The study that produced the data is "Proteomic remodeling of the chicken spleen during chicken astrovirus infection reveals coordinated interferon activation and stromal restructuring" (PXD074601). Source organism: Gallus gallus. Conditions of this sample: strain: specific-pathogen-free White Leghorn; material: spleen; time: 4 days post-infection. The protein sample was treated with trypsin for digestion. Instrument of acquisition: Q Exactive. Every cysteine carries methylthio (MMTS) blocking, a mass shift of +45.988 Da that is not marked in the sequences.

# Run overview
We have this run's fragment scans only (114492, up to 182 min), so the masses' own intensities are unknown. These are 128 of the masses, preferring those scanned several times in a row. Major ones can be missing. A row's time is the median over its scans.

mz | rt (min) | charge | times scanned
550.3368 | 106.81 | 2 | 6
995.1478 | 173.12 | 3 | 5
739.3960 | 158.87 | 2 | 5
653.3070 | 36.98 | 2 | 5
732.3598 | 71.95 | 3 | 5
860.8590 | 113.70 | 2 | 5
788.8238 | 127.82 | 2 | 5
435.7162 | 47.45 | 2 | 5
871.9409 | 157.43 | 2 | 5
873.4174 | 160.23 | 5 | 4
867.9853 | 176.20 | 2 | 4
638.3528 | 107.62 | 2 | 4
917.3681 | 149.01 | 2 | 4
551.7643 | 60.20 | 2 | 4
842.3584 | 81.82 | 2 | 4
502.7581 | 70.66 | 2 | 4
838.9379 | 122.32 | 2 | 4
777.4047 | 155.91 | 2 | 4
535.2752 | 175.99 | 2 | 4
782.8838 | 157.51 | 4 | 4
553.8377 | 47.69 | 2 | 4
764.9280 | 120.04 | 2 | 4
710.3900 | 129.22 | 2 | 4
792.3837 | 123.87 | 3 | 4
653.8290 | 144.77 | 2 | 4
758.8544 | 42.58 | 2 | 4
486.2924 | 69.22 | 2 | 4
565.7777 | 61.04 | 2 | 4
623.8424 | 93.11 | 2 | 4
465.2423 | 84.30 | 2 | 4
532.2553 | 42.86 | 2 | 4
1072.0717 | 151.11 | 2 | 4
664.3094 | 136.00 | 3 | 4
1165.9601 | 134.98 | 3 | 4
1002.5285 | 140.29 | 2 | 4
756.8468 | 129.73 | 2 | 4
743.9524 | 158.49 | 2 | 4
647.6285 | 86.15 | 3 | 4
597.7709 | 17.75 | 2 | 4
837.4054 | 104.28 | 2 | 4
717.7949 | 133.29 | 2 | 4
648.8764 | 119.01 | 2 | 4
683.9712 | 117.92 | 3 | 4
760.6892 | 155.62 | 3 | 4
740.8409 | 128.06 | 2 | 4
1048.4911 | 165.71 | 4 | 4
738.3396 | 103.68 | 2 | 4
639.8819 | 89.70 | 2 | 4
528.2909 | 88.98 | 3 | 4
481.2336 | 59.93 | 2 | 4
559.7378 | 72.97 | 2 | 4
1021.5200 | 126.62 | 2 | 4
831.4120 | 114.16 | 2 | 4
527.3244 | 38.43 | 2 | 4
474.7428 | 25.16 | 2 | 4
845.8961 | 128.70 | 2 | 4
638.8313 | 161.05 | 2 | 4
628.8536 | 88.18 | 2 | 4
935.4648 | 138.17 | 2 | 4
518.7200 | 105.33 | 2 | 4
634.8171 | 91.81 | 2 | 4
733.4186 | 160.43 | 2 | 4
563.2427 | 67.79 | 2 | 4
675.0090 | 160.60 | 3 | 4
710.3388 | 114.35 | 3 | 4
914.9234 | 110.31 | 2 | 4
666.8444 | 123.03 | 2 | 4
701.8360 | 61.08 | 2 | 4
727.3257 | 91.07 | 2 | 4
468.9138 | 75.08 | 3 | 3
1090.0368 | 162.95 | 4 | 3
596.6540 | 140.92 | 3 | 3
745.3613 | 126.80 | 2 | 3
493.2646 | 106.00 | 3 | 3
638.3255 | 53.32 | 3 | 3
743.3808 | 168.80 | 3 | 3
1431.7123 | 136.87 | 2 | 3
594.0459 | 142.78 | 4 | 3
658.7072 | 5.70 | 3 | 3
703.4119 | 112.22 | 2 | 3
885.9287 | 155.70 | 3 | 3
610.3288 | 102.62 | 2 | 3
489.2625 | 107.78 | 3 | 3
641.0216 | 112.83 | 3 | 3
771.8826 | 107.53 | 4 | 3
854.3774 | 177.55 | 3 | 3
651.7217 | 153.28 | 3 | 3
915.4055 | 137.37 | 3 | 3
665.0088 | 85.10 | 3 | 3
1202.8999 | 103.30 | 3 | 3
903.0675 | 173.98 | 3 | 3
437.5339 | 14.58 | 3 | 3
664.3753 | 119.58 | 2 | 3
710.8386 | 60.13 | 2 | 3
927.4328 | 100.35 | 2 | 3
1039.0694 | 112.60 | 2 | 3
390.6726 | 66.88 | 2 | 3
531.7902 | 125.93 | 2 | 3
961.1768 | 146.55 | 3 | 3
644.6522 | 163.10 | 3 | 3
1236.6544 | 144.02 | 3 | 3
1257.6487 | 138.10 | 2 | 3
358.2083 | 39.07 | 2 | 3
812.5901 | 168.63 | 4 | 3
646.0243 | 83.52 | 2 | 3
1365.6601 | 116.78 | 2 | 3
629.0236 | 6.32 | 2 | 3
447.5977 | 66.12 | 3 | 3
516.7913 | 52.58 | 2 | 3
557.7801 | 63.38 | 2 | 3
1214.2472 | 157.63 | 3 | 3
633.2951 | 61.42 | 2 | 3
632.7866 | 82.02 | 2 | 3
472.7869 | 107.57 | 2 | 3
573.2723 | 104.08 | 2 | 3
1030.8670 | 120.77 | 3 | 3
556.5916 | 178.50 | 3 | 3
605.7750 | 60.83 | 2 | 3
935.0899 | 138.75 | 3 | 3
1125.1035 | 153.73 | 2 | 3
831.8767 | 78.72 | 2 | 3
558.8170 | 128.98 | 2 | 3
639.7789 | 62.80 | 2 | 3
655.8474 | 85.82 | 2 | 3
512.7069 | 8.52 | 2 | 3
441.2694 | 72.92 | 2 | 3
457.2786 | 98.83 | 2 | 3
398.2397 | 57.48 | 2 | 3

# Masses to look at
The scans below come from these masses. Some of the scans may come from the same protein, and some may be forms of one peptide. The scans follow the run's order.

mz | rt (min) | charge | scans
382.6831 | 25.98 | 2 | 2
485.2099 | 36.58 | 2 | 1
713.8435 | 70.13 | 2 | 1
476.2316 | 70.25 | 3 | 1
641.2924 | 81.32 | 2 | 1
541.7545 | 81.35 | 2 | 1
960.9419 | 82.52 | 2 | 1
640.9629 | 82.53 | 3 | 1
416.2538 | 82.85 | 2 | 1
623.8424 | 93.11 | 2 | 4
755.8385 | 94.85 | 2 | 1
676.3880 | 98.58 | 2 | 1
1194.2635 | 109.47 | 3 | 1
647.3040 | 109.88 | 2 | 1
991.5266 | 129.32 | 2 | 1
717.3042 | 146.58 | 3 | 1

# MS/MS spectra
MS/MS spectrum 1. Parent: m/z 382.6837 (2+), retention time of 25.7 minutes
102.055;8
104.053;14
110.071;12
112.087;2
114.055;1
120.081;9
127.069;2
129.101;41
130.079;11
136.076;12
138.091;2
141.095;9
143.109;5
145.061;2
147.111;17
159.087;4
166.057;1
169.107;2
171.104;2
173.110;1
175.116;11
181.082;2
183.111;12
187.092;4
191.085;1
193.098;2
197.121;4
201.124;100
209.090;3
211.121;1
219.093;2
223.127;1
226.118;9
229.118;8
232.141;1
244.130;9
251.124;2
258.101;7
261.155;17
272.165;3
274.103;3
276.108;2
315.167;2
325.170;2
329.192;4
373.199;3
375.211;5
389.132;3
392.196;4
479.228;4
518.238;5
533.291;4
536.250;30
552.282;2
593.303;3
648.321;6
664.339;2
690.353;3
Potential peptides:
  DLGSMNK | confident, 99%
Protein: Lysozyme g (P27042)
Identified fragments:
- 147.111: y(1)
- 261.155: y(2)
- 392.196: y(3)
- 479.228: y(4)
- 536.250: y(5)
- 325.170: y(6)^2+
- 229.118: b(2)
- 129.101: y(1)-H2O
- 244.130: y(2)-NH3
- 518.238: y(5)-H2O
- 201.124: a(2)
- 145.061: internal-GS
- 104.053: imm M

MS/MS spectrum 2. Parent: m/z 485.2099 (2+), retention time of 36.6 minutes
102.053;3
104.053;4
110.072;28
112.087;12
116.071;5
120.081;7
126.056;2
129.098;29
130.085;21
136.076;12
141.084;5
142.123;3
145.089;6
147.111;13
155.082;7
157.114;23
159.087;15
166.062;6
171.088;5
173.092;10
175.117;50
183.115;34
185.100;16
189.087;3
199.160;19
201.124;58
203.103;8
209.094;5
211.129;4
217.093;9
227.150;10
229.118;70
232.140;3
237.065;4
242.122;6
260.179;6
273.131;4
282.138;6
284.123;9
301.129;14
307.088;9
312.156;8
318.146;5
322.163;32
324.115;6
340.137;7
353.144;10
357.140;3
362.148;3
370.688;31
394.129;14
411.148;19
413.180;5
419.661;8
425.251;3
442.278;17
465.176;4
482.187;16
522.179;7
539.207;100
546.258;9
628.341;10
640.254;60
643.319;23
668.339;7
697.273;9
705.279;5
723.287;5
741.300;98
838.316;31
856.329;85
Potential peptides:
  IDTTGASCR | confident, 99%
Protein: Lysozyme g (P27042)
Identified fragments:
- 175.117: y(1)
- 324.115: y(2)
- 411.148: y(3)
- 482.187: y(4)
- 539.207: y(5)
- 640.254: y(6)
- 741.300: y(7)
- 856.329: y(8)
- 229.118: b(2)
- 307.088: y(2)-NH3
- 522.179: y(5)-NH3
- 723.287: y(7)-H2O
- 362.148: y(7)-H2O^2+
- 838.316: y(8)-H2O
- 419.661: y(8)-H2O^2+
- 312.156: b(3)-H2O
- 201.124: a(2)
- 203.103: internal-TT
- 112.087: imm R-NH3

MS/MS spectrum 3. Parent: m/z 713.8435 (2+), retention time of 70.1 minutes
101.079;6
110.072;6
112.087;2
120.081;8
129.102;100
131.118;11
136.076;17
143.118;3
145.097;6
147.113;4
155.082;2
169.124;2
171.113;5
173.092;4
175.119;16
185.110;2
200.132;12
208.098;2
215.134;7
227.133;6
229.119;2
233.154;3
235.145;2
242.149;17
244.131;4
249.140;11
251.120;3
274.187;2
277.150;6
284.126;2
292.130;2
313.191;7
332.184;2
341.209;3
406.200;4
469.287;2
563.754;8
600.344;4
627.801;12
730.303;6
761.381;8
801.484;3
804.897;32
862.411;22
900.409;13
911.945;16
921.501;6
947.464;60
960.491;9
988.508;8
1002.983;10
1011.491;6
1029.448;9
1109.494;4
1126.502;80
Potential peptides:
  TAKPEGLSYCGVR | confident, 99%
Protein: Lysozyme g (P27042)
Identified fragments:
- 175.119: y(1)
- 274.187: y(2)
- 730.303: y(6)
- 900.409: y(8)
- 1029.448: y(9)
- 1126.502: y(10)
- 563.754: y(10)^2+
- 627.801: y(11)^2+
- 173.092: b(2)
- 155.082: b(2)-H2O
- 145.097: a(2)
- 284.126: internal-PEG
- 112.087: imm R-NH3
- 136.076: imm Y

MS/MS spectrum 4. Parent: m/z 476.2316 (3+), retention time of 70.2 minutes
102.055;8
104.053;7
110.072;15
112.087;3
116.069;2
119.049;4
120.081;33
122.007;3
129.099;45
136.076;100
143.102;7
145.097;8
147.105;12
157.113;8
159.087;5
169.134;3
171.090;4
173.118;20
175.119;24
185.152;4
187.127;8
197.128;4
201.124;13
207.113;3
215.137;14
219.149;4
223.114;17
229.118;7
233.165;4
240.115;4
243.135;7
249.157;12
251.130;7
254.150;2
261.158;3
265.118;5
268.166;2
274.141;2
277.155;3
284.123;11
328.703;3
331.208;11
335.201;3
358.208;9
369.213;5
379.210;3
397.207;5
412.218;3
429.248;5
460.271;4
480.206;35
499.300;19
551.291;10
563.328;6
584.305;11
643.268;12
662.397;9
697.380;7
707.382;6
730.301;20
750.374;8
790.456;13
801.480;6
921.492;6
Potential peptides:
  TAKPEGLSYCGVR | confident, 99%
Protein: Lysozyme g (P27042)
Identified fragments:
- 175.119: y(1)
- 331.208: y(3)
- 480.206: y(4)
- 643.268: y(5)
- 730.301: y(6)
- 584.305: b(6)
- 697.380: b(7)
- 145.097: a(2)
- 284.123: internal-PEG
- 397.207: internal-PEGL
- 412.218: internal-KPEG
- 102.055: imm E
- 112.087: imm R-NH3
- 136.076: imm Y

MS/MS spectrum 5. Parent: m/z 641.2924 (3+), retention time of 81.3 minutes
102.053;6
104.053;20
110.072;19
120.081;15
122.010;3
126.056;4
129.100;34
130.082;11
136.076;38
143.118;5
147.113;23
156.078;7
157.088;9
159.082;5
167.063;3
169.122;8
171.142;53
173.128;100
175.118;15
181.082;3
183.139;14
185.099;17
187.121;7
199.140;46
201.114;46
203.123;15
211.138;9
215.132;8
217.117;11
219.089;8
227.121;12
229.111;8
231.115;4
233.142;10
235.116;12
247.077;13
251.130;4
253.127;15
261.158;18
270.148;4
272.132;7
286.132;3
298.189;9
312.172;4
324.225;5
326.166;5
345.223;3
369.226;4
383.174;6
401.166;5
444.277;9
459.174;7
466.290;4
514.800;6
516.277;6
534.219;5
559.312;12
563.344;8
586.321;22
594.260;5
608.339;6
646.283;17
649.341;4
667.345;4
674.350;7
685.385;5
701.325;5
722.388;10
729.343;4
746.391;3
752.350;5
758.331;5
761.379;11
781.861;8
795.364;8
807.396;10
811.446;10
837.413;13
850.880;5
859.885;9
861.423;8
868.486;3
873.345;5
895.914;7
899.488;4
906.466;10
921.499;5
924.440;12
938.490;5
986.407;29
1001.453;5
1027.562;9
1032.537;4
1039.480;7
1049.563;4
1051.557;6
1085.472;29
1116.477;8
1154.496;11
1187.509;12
Potential peptides:
  MDIGTLHDDYSN(deam)DVVAR | confident, 99%
Protein: Lysozyme g (P27042)
Identified fragments:
- 175.118: y(1)
- 345.223: y(3)
- 559.312: y(5)
- 674.350: y(6)
- 761.379: y(7)
- 924.440: y(8)
- 1039.480: y(9)
- 1154.496: y(10)
- 646.283: y(11)^2+
- 781.861: y(14)^2+
- 895.914: y(16)^2+
- 247.077: b(2)
- 104.053: imm M
- 110.072: imm H
- 136.076: imm Y

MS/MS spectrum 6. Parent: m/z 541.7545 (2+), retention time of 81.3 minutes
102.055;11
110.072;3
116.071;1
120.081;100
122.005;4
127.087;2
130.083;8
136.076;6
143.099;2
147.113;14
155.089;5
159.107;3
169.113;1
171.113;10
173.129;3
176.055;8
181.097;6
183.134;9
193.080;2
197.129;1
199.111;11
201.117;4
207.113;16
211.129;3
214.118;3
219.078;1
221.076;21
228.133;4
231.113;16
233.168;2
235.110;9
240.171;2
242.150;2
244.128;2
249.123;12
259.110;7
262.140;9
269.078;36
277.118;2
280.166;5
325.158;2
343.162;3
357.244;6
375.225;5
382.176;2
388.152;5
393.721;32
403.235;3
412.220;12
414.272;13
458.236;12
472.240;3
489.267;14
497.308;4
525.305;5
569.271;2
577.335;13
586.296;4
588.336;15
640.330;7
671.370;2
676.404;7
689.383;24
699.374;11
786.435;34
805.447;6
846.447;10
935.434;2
Potential peptides:
  FCPTVNLDK | confident, 99%
Protein: Large ribosomal subunit protein uL15 (RPL27A, A0A8V0ZL98)
Identified fragments:
- 147.113: y(1)
- 262.140: y(2)
- 375.225: y(3)
- 489.267: y(4)
- 588.336: y(5)
- 689.383: y(6)
- 786.435: y(7)
- 393.721: y(7)^2+
- 935.434: y(8)
- 244.128: y(2)-H2O
- 472.240: y(4)-NH3
- 671.370: y(6)-H2O
- 269.078: a(2)
- 214.118: internal-VN
- 228.133: internal-NL
- 343.162: internal-NLD
- 412.220: internal-PTVN
- 525.305: internal-PTVNL
- 640.330: internal-PTVNLD
- 120.081: imm F

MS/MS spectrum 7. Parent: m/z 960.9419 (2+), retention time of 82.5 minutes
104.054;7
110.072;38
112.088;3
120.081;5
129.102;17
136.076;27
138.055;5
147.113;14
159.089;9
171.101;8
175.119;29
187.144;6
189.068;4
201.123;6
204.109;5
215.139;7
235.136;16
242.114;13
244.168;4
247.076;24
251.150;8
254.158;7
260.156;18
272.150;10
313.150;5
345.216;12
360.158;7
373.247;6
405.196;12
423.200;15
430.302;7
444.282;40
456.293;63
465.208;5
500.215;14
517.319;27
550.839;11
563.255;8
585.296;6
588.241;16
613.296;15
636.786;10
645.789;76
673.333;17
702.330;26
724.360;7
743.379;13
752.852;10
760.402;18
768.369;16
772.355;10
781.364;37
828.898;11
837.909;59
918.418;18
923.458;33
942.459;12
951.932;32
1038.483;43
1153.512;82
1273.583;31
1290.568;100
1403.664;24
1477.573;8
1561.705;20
Compared with scan 5, this peptide measures about 0.99 Da lighter. The peaks in common include scan 5's b(2) and y(1). Moved by the same mass, divided by the ion's charge: scan 5's y(7) to 760.402, y(8) to 923.458, y(9) to 1038.483, y(10) to 1153.512, y(11)^2+ to 645.789.
Potential peptides:
  MDIGTLHDDYSNDVVAR | confident, 99%
Protein: Lysozyme g (P27042)
Identified fragments:
- 175.119: y(1)
- 760.402: y(7)
- 923.458: y(8)
- 1038.483: y(9)
- 1153.512: y(10)
- 1290.568: y(11)
- 645.789: y(11)^2+
- 1403.664: y(12)
- 702.330: y(12)^2+
- 752.852: y(13)^2+
- 1561.705: y(14)
- 781.364: y(14)^2+
- 837.909: y(15)^2+
- 247.076: b(2)
- 360.158: b(3)
- 768.369: b(7)
- 1477.573: b(13)
- 636.786: y(11)-H2O^2+
- 772.355: y(14)-H2O^2+
- 828.898: y(15)-H2O^2+
- 500.215: b(5)-H2O
- 613.296: b(6)-H2O
- 951.932: parent-H2O^2+
- 187.144: internal-TL-CO
- 215.139: internal-TL
- 251.150: internal-LH
- 104.054: imm M
- 110.072: imm H
- 112.088: imm R-NH3
- 136.076: imm Y

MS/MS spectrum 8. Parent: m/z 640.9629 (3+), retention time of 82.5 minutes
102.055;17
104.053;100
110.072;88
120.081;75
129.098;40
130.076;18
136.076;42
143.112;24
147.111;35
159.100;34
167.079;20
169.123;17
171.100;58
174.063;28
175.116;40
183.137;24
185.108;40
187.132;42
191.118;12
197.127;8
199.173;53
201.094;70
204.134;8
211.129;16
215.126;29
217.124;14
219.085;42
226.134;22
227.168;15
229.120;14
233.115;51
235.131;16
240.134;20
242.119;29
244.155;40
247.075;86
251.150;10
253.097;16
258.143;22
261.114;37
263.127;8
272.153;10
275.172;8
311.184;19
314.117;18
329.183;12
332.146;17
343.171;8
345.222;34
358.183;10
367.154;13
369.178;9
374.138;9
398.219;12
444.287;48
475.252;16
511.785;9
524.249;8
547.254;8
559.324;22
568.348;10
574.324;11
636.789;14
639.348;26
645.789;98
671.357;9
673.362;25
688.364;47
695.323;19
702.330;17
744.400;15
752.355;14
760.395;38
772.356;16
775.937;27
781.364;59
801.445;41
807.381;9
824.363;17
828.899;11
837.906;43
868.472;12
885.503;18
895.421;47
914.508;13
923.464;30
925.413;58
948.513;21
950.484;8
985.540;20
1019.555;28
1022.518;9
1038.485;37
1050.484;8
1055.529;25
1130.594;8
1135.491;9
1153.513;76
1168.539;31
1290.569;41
The same neutral mass as scan 7, in a different charge state and at about the same time. Recurring here: scan 7's y(8), y(9), y(10), y(11), y(11)^2+, y(12)^2+, y(14)^2+ and y(15)^2+.
Potential peptides:
  MDIGTLHDDYSNDVVAR | confident, 99%
Protein: Lysozyme g (P27042)
Identified fragments:
- 175.116: y(1)
- 345.222: y(3)
- 559.324: y(5)
- 673.362: y(6)
- 760.395: y(7)
- 923.464: y(8)
- 1038.485: y(9)
- 1153.513: y(10)
- 1290.569: y(11)
- 645.789: y(11)^2+
- 702.330: y(12)^2+
- 781.364: y(14)^2+
- 837.906: y(15)^2+
- 895.421: y(16)^2+
- 247.075: b(2)
- 1135.491: y(10)-H2O
- 636.789: y(11)-H2O^2+
- 772.356: y(14)-H2O^2+
- 828.899: y(15)-H2O^2+
- 104.053: imm M
- 110.072: imm H
- 136.076: imm Y

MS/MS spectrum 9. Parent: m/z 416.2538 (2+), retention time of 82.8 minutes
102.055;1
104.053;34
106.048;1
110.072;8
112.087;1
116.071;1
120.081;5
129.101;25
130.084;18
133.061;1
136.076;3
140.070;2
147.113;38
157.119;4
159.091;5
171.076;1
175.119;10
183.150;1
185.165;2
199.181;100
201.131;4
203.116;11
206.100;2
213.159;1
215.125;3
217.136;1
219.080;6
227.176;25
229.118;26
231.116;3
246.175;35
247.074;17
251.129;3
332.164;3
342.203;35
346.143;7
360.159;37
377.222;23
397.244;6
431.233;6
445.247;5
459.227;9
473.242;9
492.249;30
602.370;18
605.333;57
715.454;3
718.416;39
Potential peptides:
  ILIDMVK | fairly confident, 95%
Protein: Lysozyme g (P27042)
Identified fragments:
- 147.113: y(1)
- 377.222: y(3)
- 492.249: y(4)
- 605.333: y(5)
- 718.416: y(6)
- 227.176: b(2)
- 129.101: y(1)-H2O
- 130.084: y(1)-NH3
- 199.181: a(2)
- 219.080: internal-DM-CO
- 229.118: internal-ID
- 231.116: internal-MV
- 247.074: internal-DM
- 342.203: internal-LID
- 346.143: internal-DMV
- 360.159: internal-IDM
- 459.227: internal-IDMV
- 473.242: internal-LIDM
- 104.053: imm M

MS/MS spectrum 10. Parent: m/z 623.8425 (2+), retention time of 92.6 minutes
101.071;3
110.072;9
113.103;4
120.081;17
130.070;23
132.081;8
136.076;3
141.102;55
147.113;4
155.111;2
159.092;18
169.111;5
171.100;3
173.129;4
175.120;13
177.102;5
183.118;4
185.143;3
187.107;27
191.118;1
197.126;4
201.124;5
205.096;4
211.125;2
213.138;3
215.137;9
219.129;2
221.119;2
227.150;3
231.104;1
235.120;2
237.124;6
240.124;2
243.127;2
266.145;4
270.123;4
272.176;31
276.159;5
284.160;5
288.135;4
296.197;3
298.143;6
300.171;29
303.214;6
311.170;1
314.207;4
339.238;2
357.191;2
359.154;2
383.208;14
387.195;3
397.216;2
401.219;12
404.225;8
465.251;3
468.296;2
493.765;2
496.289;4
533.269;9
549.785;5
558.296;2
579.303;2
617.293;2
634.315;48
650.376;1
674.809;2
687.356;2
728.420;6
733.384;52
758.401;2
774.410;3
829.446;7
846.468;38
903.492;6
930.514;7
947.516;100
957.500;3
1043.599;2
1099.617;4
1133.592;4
Potential peptides:
  LWTLVTEQTR | confident, 99%
Protein: Large ribosomal subunit protein uL15 (RPL27A, A0A8V0ZL98)
Identified fragments:
- 175.120: y(1)
- 404.225: y(3)
- 533.269: y(4)
- 634.315: y(5)
- 733.384: y(6)
- 846.468: y(7)
- 947.516: y(8)
- 1133.592: y(9)
- 300.171: b(2)
- 401.219: b(3)
- 387.195: y(3)-NH3
- 617.293: y(5)-NH3
- 829.446: y(7)-NH3
- 465.251: y(8)-H2O^2+
- 558.296: y(9)-H2O^2+
- 383.208: b(3)-H2O
- 496.289: b(4)-H2O
- 272.176: a(2)
- 215.137: internal-TL
- 270.123: internal-WT-H2O
- 288.135: internal-WT
- 359.154: internal-TEQ
- 101.071: imm Q
- 159.092: imm W
Another precursor seems to contribute: VTLTTPLLEEK (2+, m/z 622.36): y(1) 147.113, b(2) 201.124, b(3) 314.207, y(6) 728.420, y(8) 930.514, y(9) 1043.599

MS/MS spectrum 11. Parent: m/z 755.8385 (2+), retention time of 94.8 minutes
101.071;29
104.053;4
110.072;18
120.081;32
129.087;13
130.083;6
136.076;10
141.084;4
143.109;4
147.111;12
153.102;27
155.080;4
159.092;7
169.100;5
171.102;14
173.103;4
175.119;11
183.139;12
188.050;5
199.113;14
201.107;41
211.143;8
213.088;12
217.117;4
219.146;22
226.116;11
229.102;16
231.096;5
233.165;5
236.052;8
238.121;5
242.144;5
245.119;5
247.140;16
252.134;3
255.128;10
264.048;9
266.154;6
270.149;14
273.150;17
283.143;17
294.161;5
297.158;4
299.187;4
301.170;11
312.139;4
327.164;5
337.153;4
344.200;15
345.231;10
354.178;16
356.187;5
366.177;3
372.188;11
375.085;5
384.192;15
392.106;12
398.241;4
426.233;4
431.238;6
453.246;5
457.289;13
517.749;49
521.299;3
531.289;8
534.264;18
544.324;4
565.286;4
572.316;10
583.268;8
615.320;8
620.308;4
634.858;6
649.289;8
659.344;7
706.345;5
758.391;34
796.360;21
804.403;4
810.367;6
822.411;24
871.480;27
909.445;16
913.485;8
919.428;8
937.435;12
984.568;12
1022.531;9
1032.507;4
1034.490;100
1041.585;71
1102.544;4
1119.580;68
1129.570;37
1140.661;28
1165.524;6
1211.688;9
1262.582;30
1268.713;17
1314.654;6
Potential peptides:
  NCQPIIFDSTGNR | fairly confident, 90%
Protein: Integrin alpha-V (ITGAV, P26008)
Identified fragments:
- 175.119: y(1)
- 534.264: y(5)
- 649.289: y(6)
- 796.360: y(7)
- 909.445: y(8)
- 1022.531: y(9)
- 1119.580: y(10)
- 264.048: b(2)
- 392.106: b(3)
- 1102.544: y(10)-NH3
- 615.320: y(11)-H2O^2+
- 236.052: a(2)
- 101.071: imm Q
- 120.081: imm F

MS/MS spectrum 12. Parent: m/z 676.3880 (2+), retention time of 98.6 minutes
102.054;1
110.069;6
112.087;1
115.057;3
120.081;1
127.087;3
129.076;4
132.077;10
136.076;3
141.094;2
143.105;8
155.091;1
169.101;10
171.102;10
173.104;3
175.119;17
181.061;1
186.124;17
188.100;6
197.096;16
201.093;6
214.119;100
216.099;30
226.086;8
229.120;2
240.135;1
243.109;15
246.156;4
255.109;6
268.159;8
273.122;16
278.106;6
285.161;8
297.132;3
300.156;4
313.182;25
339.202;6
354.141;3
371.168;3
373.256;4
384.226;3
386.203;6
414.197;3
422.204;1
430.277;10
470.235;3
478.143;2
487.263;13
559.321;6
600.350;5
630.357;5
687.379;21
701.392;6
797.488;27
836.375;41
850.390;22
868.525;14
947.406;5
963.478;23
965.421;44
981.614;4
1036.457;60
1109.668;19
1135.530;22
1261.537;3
Potential peptides:
  NQAGLAPVIDVVR | confident, 99%
Protein: Large ribosomal subunit protein uL15 (RPL27A, A0A8V0ZL98)
Identified fragments:
- 175.119: y(1)
- 373.256: y(3)
- 797.488: y(7)
- 868.525: y(8)
- 981.614: y(9)
- 1109.668: y(11)
- 243.109: b(2)
- 371.168: b(4)
- 354.141: b(4)-NH3
- 112.087: imm R-NH3
Another precursor seems to contribute: VNVAECGAEALAR (2+, m/z 674.82): b(2) 214.119, y(2) 246.156, b(4) 384.226, y(4) 430.277, y(5) 559.321, y(6) 630.357, y(7) 687.379, y(8) 836.375, y(9) 965.421, y(10) 1036.457, y(11) 1135.530

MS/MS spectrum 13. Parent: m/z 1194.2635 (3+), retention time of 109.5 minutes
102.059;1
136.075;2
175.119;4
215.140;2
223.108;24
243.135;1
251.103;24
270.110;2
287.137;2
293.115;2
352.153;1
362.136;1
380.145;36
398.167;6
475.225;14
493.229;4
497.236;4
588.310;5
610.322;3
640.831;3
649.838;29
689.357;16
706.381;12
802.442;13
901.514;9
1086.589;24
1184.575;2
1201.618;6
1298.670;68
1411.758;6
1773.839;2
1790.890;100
Potential peptides: unknown

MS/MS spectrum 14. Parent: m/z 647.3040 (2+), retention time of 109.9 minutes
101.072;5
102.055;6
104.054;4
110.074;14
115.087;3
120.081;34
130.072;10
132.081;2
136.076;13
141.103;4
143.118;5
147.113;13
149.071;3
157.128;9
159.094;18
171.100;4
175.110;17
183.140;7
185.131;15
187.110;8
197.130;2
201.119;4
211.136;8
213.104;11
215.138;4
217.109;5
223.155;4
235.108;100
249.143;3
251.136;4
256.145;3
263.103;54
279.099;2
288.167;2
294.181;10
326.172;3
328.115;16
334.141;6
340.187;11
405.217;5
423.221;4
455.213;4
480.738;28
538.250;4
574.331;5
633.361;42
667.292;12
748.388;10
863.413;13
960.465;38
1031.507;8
Potential peptides:
  DFAPDDPLEFK | confident, 99%
Protein: Integrin alpha-V (ITGAV, P26008)
Identified fragments:
- 147.113: y(1)
- 294.181: y(2)
- 423.221: y(3)
- 633.361: y(5)
- 748.388: y(6)
- 863.413: y(7)
- 960.465: y(8)
- 480.738: y(8)^2+
- 1031.507: y(9)
- 263.103: b(2)
- 334.141: b(3)
- 405.217: y(3)-H2O
- 235.108: a(2)
- 326.172: internal-DPL
- 328.115: internal-PDD
- 340.187: internal-PLE
- 455.213: internal-DPLE
- 538.250: internal-PDDPL
- 667.292: internal-PDDPLE
- 102.055: imm E
- 120.081: imm F

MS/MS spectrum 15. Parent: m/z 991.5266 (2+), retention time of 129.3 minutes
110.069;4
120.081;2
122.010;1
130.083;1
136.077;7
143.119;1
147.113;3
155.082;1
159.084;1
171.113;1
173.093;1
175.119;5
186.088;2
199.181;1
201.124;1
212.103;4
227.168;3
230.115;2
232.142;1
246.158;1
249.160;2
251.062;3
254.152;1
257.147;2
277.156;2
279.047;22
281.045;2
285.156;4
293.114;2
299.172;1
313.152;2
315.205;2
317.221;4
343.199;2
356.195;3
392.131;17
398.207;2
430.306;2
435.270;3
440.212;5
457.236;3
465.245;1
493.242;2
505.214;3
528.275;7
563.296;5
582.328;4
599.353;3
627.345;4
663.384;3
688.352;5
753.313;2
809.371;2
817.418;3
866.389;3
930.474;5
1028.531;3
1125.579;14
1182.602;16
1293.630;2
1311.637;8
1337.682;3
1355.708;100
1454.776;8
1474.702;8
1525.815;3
Potential peptides:
  ATGLNAVPSQILEGQWAAR | confident, 99%
Protein: a variant or close relative of Integrin alpha-V (ITGAV, P26008)
Identified fragments:
- 175.119: y(1)
- 246.158: y(2)
- 688.352: y(6)
- 930.474: y(8)
- 1355.708: y(12)
- 1454.776: y(13)
- 1525.815: y(14)
- 173.093: b(2)
- 230.115: b(3)
- 343.199: b(4)
- 457.236: b(5)
- 528.275: b(6)
- 627.345: b(7)
- 1337.682: y(12)-H2O
- 155.082: b(2)-H2O
- 212.103: b(3)-H2O
- 440.212: b(5)-NH3
- 315.205: a(4)
- 599.353: a(7)
- 143.119: internal-GL-CO
- 171.113: internal-GL
- 186.088: internal-NA
- 285.156: internal-GLN
- 299.172: internal-LNA
- 313.152: internal-PSQ
- 356.195: internal-GLNA

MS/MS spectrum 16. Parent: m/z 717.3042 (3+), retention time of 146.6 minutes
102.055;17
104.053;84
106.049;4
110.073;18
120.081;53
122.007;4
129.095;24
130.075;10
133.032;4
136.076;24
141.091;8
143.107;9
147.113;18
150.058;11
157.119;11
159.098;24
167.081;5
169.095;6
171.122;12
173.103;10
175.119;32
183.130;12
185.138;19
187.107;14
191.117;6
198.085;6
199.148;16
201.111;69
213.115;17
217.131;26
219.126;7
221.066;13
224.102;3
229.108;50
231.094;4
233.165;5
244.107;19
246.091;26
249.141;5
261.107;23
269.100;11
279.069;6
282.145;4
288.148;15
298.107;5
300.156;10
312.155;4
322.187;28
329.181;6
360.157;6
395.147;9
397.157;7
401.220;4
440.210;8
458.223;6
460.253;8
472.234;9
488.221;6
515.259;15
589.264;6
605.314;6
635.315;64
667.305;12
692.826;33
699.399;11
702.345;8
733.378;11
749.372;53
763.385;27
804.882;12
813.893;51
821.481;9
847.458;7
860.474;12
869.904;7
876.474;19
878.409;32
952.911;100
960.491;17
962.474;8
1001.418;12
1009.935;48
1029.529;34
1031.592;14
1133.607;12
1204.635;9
Potential peptides:
  MNCEELDAFLRDESEFR | confident, 99%
Protein: Integrin alpha-V (ITGAV, P26008)
Identified fragments:
- 175.119: y(1)
- 322.187: y(2)
- 667.305: y(5)
- 635.315: y(10)^2+
- 692.826: y(11)^2+
- 749.372: y(12)^2+
- 813.893: y(13)^2+
- 878.409: y(14)^2+
- 952.911: y(15)^2+
- 1009.935: y(16)^2+
- 246.091: b(2)
- 804.882: y(13)-H2O^2+
- 869.904: y(14)-NH3^2+
- 1001.418: y(16)-NH3^2+
- 300.156: internal-LDA
- 102.055: imm E
- 104.053: imm M
- 120.081: imm F

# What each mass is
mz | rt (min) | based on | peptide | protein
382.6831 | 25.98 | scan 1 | DLGSMNK | Lysozyme g (P27042)
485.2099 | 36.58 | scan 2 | IDTTGASCR | Lysozyme g (P27042)
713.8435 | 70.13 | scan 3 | TAKPEGLSYCGVR | Lysozyme g (P27042)
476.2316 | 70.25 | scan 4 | TAKPEGLSYCGVR | Lysozyme g (P27042)
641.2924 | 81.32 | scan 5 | MDIGTLHDDYSN(deam)DVVAR | Lysozyme g (P27042)
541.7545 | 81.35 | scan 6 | FCPTVNLDK | RPL27A
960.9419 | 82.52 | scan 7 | MDIGTLHDDYSNDVVAR | Lysozyme g (P27042)
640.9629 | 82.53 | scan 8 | MDIGTLHDDYSNDVVAR | Lysozyme g (P27042)
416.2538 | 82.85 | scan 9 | ILIDMVK | Lysozyme g (P27042)
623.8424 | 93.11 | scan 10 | LWTLVTEQTR | RPL27A
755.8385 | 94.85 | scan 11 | NCQPIIFDSTGNR | ITGAV
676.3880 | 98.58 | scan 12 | NQAGLAPVIDVVR | RPL27A
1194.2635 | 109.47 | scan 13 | unknown | -
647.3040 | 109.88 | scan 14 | DFAPDDPLEFK | ITGAV
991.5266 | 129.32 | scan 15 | ATGLNAVPSQILEGQWAAR | a variant or close relative of ITGAV
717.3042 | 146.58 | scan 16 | MNCEELDAFLRDESEFR | ITGAV

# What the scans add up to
- Scans 1, 2, 3, 4, 5, 7, 8 and 9: 5 peptides of Lysozyme g (P27042). These scans cover residues 37-58, 67-73, 145-151 and 186-202 of its 211 residues.
- Scans 6, 10 and 12: 3 peptides of Large ribosomal subunit protein uL15 (RPL27A, A0A8V0ZL98). These scans cover residues 113-131 and 137-149 of its 192 residues.
- Scans 11, 14, 15 and 16: 4 peptides of Integrin alpha-V (ITGAV, P26008) or of its close relatives.